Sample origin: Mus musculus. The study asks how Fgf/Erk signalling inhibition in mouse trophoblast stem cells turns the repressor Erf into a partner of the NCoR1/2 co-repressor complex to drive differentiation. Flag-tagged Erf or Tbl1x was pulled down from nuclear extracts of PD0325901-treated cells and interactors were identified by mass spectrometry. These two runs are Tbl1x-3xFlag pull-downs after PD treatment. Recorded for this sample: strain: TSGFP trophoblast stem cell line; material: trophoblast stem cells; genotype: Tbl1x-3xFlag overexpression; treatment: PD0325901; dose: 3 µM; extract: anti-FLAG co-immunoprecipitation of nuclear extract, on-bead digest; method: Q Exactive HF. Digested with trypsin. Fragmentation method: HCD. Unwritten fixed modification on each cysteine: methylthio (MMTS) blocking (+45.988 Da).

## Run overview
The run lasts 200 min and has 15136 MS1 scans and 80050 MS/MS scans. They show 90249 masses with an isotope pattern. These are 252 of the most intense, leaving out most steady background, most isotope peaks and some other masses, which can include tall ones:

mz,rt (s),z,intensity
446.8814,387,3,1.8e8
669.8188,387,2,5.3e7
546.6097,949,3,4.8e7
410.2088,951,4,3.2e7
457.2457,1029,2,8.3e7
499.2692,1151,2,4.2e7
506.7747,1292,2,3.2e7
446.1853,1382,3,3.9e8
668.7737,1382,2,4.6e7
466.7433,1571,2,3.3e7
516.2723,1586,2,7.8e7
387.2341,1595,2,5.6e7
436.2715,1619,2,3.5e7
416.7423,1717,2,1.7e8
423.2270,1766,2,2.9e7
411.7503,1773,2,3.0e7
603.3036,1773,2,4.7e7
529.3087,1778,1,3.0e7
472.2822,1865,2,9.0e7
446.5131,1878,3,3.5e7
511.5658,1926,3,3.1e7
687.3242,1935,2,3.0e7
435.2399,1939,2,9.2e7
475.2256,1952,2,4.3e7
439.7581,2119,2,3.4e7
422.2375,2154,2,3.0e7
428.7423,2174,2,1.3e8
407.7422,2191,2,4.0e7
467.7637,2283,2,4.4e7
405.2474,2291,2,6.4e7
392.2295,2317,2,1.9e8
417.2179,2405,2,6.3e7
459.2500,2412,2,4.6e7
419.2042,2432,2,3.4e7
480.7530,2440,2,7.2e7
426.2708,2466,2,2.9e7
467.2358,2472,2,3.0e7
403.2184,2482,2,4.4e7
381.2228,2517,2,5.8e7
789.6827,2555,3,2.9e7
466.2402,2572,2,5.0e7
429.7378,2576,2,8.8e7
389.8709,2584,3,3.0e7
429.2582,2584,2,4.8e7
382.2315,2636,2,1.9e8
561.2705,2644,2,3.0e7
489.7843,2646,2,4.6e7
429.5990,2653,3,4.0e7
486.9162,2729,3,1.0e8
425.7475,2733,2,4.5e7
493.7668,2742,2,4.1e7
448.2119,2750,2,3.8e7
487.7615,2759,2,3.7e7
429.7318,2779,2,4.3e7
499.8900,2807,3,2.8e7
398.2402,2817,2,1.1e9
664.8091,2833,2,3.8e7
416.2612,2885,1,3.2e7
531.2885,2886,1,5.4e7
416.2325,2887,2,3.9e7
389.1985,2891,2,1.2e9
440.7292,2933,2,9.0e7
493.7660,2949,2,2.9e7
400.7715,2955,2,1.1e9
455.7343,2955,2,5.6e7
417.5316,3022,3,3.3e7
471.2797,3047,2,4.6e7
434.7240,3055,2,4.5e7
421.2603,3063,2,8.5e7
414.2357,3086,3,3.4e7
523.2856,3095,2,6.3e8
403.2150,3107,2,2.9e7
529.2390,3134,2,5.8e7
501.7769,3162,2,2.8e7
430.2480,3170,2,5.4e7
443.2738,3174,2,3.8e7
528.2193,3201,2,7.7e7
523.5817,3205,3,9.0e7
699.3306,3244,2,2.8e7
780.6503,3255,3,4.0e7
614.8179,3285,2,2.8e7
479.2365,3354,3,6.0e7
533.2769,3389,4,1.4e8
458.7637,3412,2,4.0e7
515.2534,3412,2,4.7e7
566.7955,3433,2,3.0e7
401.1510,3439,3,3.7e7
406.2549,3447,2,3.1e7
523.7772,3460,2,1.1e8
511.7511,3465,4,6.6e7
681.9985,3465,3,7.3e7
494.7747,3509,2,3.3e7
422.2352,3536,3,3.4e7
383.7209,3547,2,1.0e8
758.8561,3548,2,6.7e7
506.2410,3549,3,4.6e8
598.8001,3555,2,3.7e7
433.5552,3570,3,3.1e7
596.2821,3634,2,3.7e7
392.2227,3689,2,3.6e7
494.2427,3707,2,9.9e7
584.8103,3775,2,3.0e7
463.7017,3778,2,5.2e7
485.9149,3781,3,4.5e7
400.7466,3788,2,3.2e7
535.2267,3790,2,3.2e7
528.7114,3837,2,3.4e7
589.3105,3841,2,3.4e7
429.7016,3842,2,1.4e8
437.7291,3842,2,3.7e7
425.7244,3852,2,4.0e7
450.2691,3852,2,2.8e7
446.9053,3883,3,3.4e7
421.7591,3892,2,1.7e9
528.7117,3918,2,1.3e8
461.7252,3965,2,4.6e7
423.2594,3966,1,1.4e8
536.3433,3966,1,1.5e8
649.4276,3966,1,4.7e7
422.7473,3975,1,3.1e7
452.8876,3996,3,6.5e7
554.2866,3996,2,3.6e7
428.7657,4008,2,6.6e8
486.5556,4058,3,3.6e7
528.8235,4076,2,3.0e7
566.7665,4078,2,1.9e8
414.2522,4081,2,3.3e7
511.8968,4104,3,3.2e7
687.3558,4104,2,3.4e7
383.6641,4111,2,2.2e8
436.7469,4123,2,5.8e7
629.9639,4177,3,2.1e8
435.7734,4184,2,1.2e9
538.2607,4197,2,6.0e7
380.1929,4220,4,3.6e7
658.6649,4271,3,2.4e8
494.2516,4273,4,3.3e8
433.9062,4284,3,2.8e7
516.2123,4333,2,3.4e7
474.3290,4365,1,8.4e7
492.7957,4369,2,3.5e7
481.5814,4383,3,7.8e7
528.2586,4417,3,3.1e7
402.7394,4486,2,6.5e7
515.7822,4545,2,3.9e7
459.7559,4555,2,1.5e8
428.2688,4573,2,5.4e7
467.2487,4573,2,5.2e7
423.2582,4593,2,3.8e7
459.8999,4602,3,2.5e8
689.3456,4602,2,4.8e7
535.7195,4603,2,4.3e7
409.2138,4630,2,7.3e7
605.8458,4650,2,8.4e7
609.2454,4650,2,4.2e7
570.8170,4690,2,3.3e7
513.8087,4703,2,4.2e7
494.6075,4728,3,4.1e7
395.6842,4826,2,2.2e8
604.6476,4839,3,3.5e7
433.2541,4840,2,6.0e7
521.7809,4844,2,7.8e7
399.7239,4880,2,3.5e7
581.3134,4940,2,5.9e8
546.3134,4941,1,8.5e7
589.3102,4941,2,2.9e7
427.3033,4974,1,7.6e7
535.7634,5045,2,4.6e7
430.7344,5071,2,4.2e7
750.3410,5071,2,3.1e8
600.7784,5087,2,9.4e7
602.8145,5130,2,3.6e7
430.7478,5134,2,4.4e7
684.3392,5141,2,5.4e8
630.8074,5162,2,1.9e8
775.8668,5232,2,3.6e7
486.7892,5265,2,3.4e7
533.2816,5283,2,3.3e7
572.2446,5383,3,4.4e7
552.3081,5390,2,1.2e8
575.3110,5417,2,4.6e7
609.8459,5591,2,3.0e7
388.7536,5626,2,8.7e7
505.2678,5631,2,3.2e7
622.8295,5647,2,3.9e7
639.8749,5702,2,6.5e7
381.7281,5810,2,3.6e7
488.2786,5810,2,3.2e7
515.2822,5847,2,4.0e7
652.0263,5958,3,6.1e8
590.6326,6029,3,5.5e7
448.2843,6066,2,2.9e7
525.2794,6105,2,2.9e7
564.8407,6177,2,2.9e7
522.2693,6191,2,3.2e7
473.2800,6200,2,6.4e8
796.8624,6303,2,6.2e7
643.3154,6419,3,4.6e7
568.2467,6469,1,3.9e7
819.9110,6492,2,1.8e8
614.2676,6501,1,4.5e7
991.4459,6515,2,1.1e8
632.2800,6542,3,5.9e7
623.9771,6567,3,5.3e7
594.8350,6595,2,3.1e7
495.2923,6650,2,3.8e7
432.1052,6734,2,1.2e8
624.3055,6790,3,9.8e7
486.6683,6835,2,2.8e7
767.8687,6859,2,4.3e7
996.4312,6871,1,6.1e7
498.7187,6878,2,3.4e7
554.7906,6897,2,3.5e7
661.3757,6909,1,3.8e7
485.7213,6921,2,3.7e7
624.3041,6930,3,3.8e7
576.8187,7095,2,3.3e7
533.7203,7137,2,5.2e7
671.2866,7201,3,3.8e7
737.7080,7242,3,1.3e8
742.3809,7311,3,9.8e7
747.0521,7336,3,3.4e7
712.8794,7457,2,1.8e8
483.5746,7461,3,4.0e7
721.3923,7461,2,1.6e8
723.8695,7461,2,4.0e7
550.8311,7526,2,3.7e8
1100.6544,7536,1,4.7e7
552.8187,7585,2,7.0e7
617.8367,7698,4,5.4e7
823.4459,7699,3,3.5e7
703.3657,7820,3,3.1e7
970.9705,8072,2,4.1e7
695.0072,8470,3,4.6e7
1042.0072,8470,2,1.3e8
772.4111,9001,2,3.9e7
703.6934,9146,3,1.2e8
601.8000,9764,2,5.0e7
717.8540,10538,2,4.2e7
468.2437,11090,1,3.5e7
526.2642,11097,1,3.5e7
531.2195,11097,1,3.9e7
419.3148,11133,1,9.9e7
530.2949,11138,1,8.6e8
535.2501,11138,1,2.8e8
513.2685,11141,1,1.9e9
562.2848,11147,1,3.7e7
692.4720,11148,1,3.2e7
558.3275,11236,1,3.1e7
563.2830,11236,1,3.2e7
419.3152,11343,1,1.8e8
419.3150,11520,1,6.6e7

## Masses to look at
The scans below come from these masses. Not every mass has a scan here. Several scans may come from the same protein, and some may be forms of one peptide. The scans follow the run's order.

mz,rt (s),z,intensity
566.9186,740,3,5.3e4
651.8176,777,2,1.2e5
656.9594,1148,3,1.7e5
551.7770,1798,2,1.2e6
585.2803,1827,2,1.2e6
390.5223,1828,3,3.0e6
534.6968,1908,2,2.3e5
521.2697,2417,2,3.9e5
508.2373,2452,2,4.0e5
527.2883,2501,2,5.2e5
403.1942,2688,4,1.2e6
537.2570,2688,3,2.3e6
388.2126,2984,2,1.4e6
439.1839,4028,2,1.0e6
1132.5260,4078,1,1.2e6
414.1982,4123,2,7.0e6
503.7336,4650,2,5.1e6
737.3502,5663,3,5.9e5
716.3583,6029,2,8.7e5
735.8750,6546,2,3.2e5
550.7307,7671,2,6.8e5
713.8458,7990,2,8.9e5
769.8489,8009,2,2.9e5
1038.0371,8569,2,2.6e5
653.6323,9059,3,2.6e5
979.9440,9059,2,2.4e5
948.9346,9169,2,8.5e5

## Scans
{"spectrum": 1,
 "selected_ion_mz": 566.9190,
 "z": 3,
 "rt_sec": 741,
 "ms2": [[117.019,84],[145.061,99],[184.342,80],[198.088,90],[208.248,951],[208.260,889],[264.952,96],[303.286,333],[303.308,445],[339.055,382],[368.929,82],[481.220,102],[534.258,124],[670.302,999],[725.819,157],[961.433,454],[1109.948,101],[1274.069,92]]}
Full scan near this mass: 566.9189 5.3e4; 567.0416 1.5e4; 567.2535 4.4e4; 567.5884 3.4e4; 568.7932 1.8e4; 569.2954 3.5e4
First choice: no peptide assigned

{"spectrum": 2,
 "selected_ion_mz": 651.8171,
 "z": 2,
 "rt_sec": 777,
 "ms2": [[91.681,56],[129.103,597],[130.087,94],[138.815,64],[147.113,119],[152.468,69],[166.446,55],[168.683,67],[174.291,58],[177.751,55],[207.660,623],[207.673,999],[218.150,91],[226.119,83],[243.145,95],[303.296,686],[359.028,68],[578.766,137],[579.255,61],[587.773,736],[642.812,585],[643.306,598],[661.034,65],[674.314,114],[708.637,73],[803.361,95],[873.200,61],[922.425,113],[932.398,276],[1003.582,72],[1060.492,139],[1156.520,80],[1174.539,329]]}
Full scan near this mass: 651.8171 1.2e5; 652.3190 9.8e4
First choice: KNKEEAAEYAK and a sodium ion in place of a proton (+21.982 Da), position not fixed by the fragments [strong]
Matched peaks:
mz,ion
129.103,y_1-H2O
130.087,y_1-NH3
147.113,y_1
218.150,y_2
226.119,b_2-NH3
243.145,b_2
578.766,b_10(2+)
579.255,y_10-NH3(2+)
587.773,y_10(2+)
642.812,prec-H2O(2+)
643.306,prec-NH3(2+)
674.314,y_6
803.361,y_7
922.425,b_8
932.398,y_8
1060.492,y_9
1156.520,b_10
1174.539,y_10

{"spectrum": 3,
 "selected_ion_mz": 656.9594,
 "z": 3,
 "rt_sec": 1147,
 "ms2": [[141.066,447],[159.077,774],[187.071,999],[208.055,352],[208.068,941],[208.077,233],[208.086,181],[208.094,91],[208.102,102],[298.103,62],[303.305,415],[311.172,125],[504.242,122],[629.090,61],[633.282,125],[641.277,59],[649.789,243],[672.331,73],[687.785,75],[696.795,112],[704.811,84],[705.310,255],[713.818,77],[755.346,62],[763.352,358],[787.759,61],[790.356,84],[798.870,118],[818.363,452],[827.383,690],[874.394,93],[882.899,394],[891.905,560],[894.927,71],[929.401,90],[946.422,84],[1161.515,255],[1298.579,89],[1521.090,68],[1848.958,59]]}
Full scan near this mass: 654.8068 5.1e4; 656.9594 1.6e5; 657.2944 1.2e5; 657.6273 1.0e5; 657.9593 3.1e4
First choice: GEEGAVQHSQQGQENQDK [very strong]
Matched peaks:
mz,ion
159.077,a_2
187.071,b_2
298.103,b_3-H2O
504.242,y_4
633.282,y_5
641.277,y_11-NH3(2+)
649.789,y_11(2+)
704.811,y_12-H2O(2+)
705.310,y_12-NH3(2+)
713.818,y_12(2+)
763.352,y_13(2+)
798.870,y_14(2+)
818.363,y_7
827.383,y_15(2+)
882.899,y_16-H2O(2+)
891.905,y_16(2+)
929.401,y_8-NH3
946.422,y_8
1161.515,y_10
1298.579,y_11

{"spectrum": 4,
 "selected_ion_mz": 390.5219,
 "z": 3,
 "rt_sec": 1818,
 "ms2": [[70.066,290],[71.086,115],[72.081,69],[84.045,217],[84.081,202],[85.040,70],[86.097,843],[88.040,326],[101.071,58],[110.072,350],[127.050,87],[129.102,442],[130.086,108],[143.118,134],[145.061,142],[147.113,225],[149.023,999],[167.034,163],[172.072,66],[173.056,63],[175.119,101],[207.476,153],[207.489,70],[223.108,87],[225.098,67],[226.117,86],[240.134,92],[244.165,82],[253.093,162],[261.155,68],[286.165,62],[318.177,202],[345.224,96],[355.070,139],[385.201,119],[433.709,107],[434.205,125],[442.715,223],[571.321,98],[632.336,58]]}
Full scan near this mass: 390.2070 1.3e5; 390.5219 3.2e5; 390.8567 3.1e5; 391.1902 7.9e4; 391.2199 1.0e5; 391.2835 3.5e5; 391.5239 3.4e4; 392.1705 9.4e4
First choice: DGIDHSNIGNK [very strong]
Matched peaks:
mz,ion
84.081,Imm-K-NH3
86.097,Imm-L/I
88.040,a_1
110.072,Imm-H
129.102,y_1-H2O
130.086,y_1-NH3
145.061,a_2
147.113,y_1
172.072,internal GN
173.056,b_2
225.098,internal HS
253.093,internal DH
261.155,y_2
318.177,y_3
385.201,y_7(2+)
433.709,y_8-H2O(2+)
434.205,y_8-NH3(2+)
442.715,y_8(2+)
632.336,y_6

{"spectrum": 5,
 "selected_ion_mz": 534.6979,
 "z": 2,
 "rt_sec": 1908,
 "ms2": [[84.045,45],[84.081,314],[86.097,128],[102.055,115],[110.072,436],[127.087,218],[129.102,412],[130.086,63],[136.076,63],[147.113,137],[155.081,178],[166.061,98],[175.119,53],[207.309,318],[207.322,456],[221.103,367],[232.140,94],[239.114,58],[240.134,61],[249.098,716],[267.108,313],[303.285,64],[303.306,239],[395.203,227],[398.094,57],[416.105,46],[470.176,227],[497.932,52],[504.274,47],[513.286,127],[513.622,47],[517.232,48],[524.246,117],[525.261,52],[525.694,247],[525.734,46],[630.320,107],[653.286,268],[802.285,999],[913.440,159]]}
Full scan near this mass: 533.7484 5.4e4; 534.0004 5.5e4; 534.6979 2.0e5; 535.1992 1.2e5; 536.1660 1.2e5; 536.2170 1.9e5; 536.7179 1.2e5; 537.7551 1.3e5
First choice: EHCEEYGR [very strong]
Matched peaks:
mz,ion
84.045,Imm-E-H2O
102.055,a_1
110.072,Imm-H
136.076,Imm-Y
175.119,y_1
232.140,y_2
239.114,a_2
249.098,b_2-H2O
267.108,b_2
395.203,y_3
398.094,b_3-H2O
416.105,b_3
470.176,y_7(2+)
524.246,y_4
525.694,prec-H2O(2+)
653.286,y_5
802.285,y_6

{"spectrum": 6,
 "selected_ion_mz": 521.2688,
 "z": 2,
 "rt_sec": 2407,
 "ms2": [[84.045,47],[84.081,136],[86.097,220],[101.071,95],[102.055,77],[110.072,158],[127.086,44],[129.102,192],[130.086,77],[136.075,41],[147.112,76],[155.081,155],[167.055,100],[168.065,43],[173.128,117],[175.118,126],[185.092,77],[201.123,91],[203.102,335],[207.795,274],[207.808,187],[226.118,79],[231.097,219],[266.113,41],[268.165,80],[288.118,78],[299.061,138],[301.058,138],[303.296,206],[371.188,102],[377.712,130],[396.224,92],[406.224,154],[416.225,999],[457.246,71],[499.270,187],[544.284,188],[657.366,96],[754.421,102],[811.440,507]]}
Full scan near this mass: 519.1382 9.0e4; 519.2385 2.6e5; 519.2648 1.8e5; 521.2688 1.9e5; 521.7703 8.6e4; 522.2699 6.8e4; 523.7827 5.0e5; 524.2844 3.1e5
First choice: TEGPLQPSGR [very strong]
Matched peaks:
mz,ion
84.045,Imm-E-H2O
86.097,Imm-L/I
101.071,Imm-Q
102.055,Imm-E
127.086,internal GP-CO
155.081,internal GP
175.118,y_1
185.092,internal PS
203.102,a_2
226.118,internal QP
231.097,b_2
268.165,internal GPL
288.118,b_3
377.712,y_7(2+)
396.224,internal GPLQ
406.224,y_8(2+)
416.225,y_4
544.284,y_5
657.366,y_6
754.421,y_7
811.440,y_8

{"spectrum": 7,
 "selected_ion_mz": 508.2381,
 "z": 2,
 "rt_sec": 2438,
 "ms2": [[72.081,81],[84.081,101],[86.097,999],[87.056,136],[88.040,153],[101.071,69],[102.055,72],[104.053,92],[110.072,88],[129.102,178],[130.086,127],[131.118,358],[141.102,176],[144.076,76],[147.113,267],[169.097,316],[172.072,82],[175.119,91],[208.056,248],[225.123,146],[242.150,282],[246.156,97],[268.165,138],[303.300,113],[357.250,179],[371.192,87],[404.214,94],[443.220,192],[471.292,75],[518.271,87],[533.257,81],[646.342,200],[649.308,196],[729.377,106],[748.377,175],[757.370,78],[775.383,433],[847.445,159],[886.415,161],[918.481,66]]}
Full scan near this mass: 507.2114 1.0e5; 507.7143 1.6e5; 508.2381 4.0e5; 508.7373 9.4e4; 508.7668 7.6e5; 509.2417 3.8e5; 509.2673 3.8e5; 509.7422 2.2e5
First choice: NGDEENPLK [very strong]
Matched peaks:
mz,ion
84.081,Imm-K-NH3
86.097,Imm-L/I
87.056,a_1
88.040,Imm-D
102.055,Imm-E
129.102,y_1-H2O
130.086,y_1-NH3
144.076,a_2
147.113,y_1
172.072,b_2
357.250,y_3
471.292,y_4
729.377,y_6
Likely co-fragmented peptide: LQELEQEK, 2+, precursor 508.77. Ions: b_2 242.150, b_3 371.192, y_3 404.214, y_4 533.257, y_5 646.342, y_6 775.383

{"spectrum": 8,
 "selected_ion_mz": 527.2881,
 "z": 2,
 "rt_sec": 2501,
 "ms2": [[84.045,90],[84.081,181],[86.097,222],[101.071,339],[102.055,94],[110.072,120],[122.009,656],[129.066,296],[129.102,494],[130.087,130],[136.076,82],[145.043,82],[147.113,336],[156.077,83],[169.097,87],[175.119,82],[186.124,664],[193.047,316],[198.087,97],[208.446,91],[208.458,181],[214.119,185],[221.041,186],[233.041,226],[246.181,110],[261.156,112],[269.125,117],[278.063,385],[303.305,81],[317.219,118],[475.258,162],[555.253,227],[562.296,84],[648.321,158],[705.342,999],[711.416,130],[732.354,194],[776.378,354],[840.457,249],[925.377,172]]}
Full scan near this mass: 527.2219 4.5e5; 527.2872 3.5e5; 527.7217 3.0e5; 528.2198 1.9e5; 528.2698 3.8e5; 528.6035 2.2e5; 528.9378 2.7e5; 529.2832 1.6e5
First choice: NVESHLLNK [very strong]
Matched peaks:
mz,ion
84.045,Imm-E-H2O
84.081,Imm-K-NH3
86.097,Imm-L/I
102.055,Imm-E
110.072,Imm-H
129.102,y_1-H2O
130.087,y_1-NH3
147.113,y_1
186.124,a_2
214.119,b_2
261.156,y_2
711.416,y_6
840.457,y_7

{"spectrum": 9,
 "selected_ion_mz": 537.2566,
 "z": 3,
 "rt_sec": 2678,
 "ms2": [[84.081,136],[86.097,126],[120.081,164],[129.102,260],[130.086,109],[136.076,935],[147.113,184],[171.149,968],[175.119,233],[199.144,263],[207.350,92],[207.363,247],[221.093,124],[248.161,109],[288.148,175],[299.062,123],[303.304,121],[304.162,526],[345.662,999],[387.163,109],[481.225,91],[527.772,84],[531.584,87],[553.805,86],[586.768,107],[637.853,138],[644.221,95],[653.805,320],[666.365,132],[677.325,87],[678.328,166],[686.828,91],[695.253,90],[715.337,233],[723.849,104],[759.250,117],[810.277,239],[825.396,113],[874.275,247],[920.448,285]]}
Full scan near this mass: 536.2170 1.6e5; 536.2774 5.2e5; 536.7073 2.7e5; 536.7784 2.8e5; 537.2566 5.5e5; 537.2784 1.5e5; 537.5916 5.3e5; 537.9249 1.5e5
First choice: YGSIIDRDDRDER [very strong]
Matched peaks:
mz,ion
86.097,Imm-L/I
136.076,Imm-Y
175.119,y_1
221.093,b_2
288.148,y_4(2+)
304.162,y_2
345.662,y_5(2+)
387.163,internal DRD
481.225,y_7(2+)
531.584,prec-NH3(3+)
586.768,y_9-NH3(2+)
653.805,b_11(2+)
686.828,y_11-NH3(2+)
715.337,y_12-NH3(2+)
723.849,y_12(2+)
920.448,b_8

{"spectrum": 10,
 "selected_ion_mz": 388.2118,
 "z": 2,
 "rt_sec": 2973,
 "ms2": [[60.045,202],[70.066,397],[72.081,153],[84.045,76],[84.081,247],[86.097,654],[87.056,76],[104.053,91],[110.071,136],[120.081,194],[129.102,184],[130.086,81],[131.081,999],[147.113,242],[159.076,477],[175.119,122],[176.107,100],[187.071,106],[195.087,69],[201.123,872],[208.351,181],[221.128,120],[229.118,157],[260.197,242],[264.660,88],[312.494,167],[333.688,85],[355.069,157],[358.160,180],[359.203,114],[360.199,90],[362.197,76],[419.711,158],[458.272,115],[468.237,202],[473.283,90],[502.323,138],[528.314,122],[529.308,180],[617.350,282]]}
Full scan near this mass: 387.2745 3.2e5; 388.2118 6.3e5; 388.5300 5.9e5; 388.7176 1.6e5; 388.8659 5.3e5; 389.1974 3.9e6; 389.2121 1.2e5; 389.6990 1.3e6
First choice: SADLELK [strong]
Matched peaks:
mz,ion
60.045,a_1
84.045,Imm-E-H2O
84.081,Imm-K-NH3
86.097,Imm-L/I
129.102,y_1-H2O
130.086,y_1-NH3
131.081,a_2
147.113,y_1
159.076,b_2
260.197,y_2
358.160,internal DLE
502.323,y_4
617.350,y_5

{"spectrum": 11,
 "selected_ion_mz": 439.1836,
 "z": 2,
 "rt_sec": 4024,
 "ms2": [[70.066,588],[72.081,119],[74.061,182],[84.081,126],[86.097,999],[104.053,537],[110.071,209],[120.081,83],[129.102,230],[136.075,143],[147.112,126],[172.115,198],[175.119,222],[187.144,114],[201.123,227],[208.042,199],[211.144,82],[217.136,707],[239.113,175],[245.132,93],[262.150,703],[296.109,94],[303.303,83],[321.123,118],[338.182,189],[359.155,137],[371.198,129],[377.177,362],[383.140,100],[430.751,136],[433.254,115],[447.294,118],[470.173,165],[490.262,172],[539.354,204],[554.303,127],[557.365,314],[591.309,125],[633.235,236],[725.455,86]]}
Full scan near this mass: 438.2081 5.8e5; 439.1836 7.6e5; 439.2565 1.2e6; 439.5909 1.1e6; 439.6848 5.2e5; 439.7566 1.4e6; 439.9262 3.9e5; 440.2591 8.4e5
First choice: MLYSSCK [very strong]
Matched peaks:
mz,ion
84.081,Imm-K-NH3
86.097,Imm-L/I
104.053,Imm-M
129.102,y_1-H2O
136.075,Imm-Y
147.112,y_1
217.136,a_2
245.132,b_2
296.109,y_2
383.140,y_3
470.173,y_4
633.235,y_5

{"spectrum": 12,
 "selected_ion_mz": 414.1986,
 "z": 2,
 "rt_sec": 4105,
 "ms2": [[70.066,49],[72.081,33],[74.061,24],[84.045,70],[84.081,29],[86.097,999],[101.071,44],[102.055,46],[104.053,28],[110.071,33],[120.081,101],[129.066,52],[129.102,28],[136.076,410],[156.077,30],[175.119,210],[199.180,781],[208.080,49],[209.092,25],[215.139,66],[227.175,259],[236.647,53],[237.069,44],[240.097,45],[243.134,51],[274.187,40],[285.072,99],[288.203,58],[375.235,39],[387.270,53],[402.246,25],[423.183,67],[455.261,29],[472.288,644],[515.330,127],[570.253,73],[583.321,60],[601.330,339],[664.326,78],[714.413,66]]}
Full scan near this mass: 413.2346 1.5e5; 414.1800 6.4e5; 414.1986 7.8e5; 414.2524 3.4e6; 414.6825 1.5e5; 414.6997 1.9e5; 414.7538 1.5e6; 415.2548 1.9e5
First choice: YCAGLVR [strong]
Matched peaks:
mz,ion
72.081,Imm-V
86.097,Imm-L/I
136.076,Imm-Y
175.119,y_1
274.187,y_2
285.072,a_2
387.270,y_3
515.330,y_5
664.326,y_6

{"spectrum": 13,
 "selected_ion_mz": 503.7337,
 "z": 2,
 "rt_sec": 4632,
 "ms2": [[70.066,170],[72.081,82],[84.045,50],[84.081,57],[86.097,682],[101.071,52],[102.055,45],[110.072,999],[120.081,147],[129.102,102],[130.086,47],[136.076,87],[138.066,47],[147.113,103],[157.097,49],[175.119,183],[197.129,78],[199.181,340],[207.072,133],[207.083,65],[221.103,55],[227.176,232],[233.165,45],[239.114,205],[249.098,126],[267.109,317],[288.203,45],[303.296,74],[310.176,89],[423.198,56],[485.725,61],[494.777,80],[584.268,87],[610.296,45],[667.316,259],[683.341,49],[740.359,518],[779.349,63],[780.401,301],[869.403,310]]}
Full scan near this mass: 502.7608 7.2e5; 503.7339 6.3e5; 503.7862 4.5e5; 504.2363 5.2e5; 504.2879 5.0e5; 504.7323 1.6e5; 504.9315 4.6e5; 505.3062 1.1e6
First choice: HEGVFICR [very strong]
Matched peaks:
mz,ion
72.081,Imm-V
84.045,Imm-E-H2O
86.097,Imm-L/I
102.055,Imm-E
110.072,Imm-H
120.081,Imm-F
129.102,internal GV-CO
157.097,internal GV
175.119,y_1
239.114,a_2
249.098,b_2-H2O
267.109,b_2
423.198,b_4
584.268,y_4
740.359,y_6
869.403,y_7

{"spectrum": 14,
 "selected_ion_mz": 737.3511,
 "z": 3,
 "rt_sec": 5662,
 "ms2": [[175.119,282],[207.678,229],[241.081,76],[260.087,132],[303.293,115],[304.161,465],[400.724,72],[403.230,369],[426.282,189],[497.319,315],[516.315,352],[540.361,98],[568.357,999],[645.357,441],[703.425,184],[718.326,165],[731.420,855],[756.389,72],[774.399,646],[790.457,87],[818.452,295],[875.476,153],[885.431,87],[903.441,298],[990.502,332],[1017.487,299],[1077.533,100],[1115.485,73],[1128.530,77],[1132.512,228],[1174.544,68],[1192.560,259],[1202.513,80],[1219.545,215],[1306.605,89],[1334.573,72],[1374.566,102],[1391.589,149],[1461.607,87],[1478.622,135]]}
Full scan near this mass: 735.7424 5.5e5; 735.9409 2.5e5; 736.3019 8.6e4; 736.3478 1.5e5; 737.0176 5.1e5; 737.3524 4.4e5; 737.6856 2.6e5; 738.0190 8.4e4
First choice: RGLVAAYSGDSDNEEELVER as its M+1 isotope [very strong]
Matched peaks:
mz,ion
175.119,y_1
260.087,internal SGD
304.161,y_2
400.724,b_8-H2O(2+)
403.230,y_3
426.282,b_4
497.319,b_5
516.315,y_4
540.361,a_6
568.357,b_6
645.357,y_5
703.425,a_7
718.326,b_14(2+)
731.420,b_7
756.389,y_6-H2O
774.399,y_6
790.457,a_8
818.452,b_8
875.476,b_9
885.431,y_7-H2O
903.441,y_7
990.502,b_10
1017.487,y_8
1077.533,b_11
1115.485,y_9-NH3
1132.512,y_9
1174.544,b_12-H2O
1192.560,b_12
1202.513,y_10-NH3
1219.545,y_10
1306.605,b_13
1334.573,y_11
1374.566,y_12-NH3
1391.589,y_12
1461.607,y_13-NH3
1478.622,y_13

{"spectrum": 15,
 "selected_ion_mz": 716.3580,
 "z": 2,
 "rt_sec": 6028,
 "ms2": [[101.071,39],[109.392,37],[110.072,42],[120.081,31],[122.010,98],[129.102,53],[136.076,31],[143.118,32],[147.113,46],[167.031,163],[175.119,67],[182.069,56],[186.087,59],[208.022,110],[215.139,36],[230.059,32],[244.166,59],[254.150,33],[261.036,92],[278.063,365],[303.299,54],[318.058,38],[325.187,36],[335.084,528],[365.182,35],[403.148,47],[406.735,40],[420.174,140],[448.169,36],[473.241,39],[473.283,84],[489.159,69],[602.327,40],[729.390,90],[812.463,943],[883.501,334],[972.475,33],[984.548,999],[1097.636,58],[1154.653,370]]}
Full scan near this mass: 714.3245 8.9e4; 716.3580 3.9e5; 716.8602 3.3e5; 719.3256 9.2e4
First choice: CQGITAPIEAQVR [very strong]
Matched peaks:
mz,ion
101.071,Imm-Q
122.010,a_1
175.119,y_1
186.087,internal QG
215.139,internal IT
261.036,b_2-NH3
278.063,b_2
318.058,b_3-NH3
335.084,b_3
406.735,y_7(2+)
420.174,a_4
448.169,b_4
473.283,y_4
602.327,y_5
812.463,y_7
883.501,y_8
984.548,y_9
1097.636,y_10
1154.653,y_11

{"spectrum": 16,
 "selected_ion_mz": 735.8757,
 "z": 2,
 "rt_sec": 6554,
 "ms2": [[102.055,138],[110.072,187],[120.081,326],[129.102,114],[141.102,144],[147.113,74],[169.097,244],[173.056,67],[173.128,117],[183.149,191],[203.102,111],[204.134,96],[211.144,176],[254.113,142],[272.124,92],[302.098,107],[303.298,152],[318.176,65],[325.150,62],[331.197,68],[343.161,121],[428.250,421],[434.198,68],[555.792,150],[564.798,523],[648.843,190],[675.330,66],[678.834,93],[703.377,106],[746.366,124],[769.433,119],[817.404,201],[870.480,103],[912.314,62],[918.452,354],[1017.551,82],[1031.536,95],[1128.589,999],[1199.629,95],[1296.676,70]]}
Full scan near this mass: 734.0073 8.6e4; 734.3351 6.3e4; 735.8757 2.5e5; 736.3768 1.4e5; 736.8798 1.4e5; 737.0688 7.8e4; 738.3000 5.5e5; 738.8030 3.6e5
First choice: SSPAPLTAAEEELR [very strong]
Matched peaks:
mz,ion
102.055,Imm-E
141.102,internal PA-CO
169.097,internal PA
183.149,internal PL-CO
211.144,internal PL
254.113,b_3-H2O
272.124,b_3
325.150,b_4-H2O
343.161,b_4
555.792,y_10-H2O(2+)
564.798,y_10(2+)
648.843,y_12(2+)
675.330,y_5
746.366,y_6
817.404,y_7
918.452,y_8
1031.536,y_9
1128.589,y_10
1199.629,y_11
1296.676,y_12

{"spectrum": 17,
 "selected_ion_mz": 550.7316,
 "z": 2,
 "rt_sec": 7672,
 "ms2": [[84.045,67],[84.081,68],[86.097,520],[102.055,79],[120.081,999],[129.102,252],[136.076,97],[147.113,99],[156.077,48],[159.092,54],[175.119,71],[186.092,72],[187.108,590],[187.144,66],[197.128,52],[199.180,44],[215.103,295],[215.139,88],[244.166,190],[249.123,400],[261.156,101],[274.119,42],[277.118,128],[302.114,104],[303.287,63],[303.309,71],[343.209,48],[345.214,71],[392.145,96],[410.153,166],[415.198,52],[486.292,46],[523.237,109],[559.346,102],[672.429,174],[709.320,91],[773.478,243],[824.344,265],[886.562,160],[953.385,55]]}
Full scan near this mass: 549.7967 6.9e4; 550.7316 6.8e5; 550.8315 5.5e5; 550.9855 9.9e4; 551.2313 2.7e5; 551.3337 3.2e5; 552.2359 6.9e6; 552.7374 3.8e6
First choice: FEDWLCNK [very strong]
Matched peaks:
mz,ion
84.045,Imm-E-H2O
84.081,Imm-K-NH3
86.097,Imm-L/I
102.055,Imm-E
120.081,Imm-F
129.102,y_1-H2O
147.113,y_1
159.092,Imm-W
249.123,a_2
261.156,y_2
274.119,internal DW-CO
277.118,b_2
302.114,internal DW
392.145,b_3
410.153,y_3
415.198,internal DWL
523.237,y_4
709.320,y_5
824.344,y_6
953.385,y_7
Likely co-fragmented peptide: DVLTITLTPK, 2+, precursor 550.83. Ions: b_2 215.103, y_2 244.166, y_3 345.214, y_5 559.346, y_6 672.429, y_7 773.478, y_8 886.562

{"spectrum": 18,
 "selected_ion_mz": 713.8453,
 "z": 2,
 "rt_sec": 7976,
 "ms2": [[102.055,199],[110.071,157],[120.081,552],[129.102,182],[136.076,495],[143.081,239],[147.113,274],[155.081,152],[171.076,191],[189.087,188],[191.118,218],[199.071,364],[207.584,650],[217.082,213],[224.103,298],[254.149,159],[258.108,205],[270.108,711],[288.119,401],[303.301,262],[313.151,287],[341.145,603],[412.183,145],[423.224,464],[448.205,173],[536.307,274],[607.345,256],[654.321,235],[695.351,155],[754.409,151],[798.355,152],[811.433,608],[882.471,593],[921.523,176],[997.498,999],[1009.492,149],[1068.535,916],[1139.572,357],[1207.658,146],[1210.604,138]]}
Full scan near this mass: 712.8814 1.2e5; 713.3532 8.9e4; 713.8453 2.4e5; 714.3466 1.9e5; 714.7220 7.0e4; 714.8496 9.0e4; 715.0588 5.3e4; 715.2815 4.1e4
First choice: ESAAADAGFALFEK [very strong]
Matched peaks:
mz,ion
102.055,a_1
120.081,Imm-F
129.102,y_1-H2O
143.081,internal AA
147.113,y_1
189.087,a_2
199.071,b_2-H2O
217.082,b_2
258.108,internal AAD
270.108,b_3-H2O
288.119,b_3
341.145,b_4-H2O
412.183,b_5-H2O
423.224,y_3
536.307,y_4
607.345,y_5
754.409,y_6
811.433,y_7
882.471,y_8
997.498,y_9
1068.535,y_10
1139.572,y_11
1210.604,y_12

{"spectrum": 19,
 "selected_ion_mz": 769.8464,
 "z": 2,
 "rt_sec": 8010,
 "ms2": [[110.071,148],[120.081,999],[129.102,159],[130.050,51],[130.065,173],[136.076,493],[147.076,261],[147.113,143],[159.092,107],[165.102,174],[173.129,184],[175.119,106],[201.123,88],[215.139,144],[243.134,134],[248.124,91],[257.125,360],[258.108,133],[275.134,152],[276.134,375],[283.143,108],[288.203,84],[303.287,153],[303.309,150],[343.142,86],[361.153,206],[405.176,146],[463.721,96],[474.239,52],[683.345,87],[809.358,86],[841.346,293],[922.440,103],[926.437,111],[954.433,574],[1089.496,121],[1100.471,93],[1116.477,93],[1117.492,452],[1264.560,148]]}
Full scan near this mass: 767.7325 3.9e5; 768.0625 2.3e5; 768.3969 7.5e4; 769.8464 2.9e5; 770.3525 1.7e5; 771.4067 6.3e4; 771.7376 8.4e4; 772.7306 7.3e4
First choice: no confident match

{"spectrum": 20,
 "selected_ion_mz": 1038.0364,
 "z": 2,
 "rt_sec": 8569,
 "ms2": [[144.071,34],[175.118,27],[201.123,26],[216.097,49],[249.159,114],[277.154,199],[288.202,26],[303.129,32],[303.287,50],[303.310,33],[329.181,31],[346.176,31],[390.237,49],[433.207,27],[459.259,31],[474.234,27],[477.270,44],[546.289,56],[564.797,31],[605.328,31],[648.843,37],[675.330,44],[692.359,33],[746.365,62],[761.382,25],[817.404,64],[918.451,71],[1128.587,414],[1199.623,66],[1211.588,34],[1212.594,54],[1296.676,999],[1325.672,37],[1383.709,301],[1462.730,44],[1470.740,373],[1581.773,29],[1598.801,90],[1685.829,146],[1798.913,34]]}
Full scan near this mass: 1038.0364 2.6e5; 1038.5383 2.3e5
Compared with scan 16, the neutral mass is about 604.32 Da heavier. The peaks in common include that scan's y_6, y_7, y_8, y_10, y_10(2+), y_11, y_12 and y_12(2+).
First choice: YLLSQSSPAPLTAAEEELR [very strong]
Matched peaks:
mz,ion
175.118,y_1
201.123,internal LS
216.097,internal SQ
249.159,a_2
277.154,b_2
288.202,y_2
303.129,internal SQS
329.181,internal LSQ
390.237,b_3
459.259,b_4-H2O
477.270,b_4
546.289,y_4
564.797,y_10(2+)
605.328,b_5
648.843,y_12(2+)
675.330,y_5
692.359,b_6
746.365,y_6
761.382,b_7-H2O
817.404,y_7
918.451,y_8
1128.587,y_10
1199.623,y_11
1296.676,y_12
1383.709,y_13
1470.740,y_14
1581.773,y_15-NH3
1598.801,y_15
1685.829,y_16
1798.913,y_17

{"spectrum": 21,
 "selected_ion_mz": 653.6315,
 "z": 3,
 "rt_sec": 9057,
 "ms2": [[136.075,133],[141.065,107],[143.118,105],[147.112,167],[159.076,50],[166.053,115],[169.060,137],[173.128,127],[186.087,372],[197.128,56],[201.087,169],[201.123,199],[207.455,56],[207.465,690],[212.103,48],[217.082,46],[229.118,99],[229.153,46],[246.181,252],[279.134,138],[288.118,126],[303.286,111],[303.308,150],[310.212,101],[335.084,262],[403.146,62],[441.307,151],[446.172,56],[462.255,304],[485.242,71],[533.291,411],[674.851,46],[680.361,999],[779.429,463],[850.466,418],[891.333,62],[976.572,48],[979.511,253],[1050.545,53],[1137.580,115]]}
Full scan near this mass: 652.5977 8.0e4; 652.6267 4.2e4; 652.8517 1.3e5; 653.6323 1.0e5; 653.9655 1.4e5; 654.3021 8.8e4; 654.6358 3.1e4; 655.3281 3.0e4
First choice: ANCIDSTASAEAVFASEVK [very strong]
Matched peaks:
mz,ion
141.065,internal AS-H2O
147.112,y_1
159.076,internal AS
169.060,b_2-NH3
186.087,b_2
201.087,internal AE
201.123,internal ID-CO
217.082,internal SE
229.118,internal ID
229.153,y_2-NH3
246.181,y_2
288.118,internal SAE
335.084,b_3
462.255,y_4
533.291,y_5
680.361,y_6
779.429,y_7
850.466,y_8
891.333,b_9-H2O
979.511,y_9
1050.545,y_10
1137.580,y_11

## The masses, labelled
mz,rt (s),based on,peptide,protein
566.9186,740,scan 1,unlabelled,-
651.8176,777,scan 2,"KNKEEAAEYAK, carrying a sodium ion in place of a proton (+21.982 Da) at an undetermined site",Rps6
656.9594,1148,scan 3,GEEGAVQHSQQGQENQDK,Ahnak2
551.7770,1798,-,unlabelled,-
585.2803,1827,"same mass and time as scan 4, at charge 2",DGIDHSNIGNK,Rbm5
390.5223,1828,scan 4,DGIDHSNIGNK,Rbm5
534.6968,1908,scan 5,EHCEEYGR,Rtcb
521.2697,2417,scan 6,TEGPLQPSGR,Ahnak2
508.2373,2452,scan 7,NGDEENPLK,Rbm5
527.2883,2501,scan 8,NVESHLLNK,Anapc1
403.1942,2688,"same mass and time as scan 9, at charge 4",YGSIIDRDDRDER,Rbm5
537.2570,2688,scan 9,YGSIIDRDDRDER,Rbm5
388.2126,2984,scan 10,SADLELK,Ahnak2
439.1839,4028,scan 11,MLYSSCK,Twf1 (or a close relative)
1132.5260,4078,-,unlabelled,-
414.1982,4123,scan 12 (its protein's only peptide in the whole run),YCAGLVR,Eral1 (rests on one peptide)
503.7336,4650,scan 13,HEGVFICR,Fbl
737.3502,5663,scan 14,RGLVAAYSGDSDNEEELVER as its M+1 isotope,Rbm5
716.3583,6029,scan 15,CQGITAPIEAQVR,Rbm5
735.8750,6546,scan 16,SSPAPLTAAEEELR,Twf1
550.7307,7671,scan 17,FEDWLCNK,Rbm5
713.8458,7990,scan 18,ESAAADAGFALFEK,Rbm5
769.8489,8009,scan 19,unlabelled,-
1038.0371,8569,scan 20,YLLSQSSPAPLTAAEEELR,Twf1
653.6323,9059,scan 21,ANCIDSTASAEAVFASEVK,Fbl
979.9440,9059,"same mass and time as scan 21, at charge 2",ANCIDSTASAEAVFASEVK,Fbl
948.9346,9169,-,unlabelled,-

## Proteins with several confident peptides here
- Scans 3, 6 and 10: 3 peptides of AHNAK nucleoprotein 2 (Ahnak2, A0A7N9VR94). These scans cover residues 195-212, 549-555 and 2879-2888 of its 3501 residues.
- Scans 4, 7, 9, 14, 15, 17 and 18: 7 peptides of RNA-binding protein 5 (Rbm5, Q91YE7). These scans cover residues 16-28, 182-189, 575-588, 605-633, 739-749 and 766-778 of its 815 residues.
- Scans 11, 16 and 20: 3 peptides of Twinfilin-1 (Twf1, Q91YR1). These scans cover residues 137-155 and 270-276 of its 350 residues. 1 of the peptides could also come from a close relative.
- Scans 13 and 21: 2 peptides of rRNA 2'-O-methyltransferase fibrillarin (Fbl, P35550). These scans cover residues 99-106 and 272-290 of its 327 residues.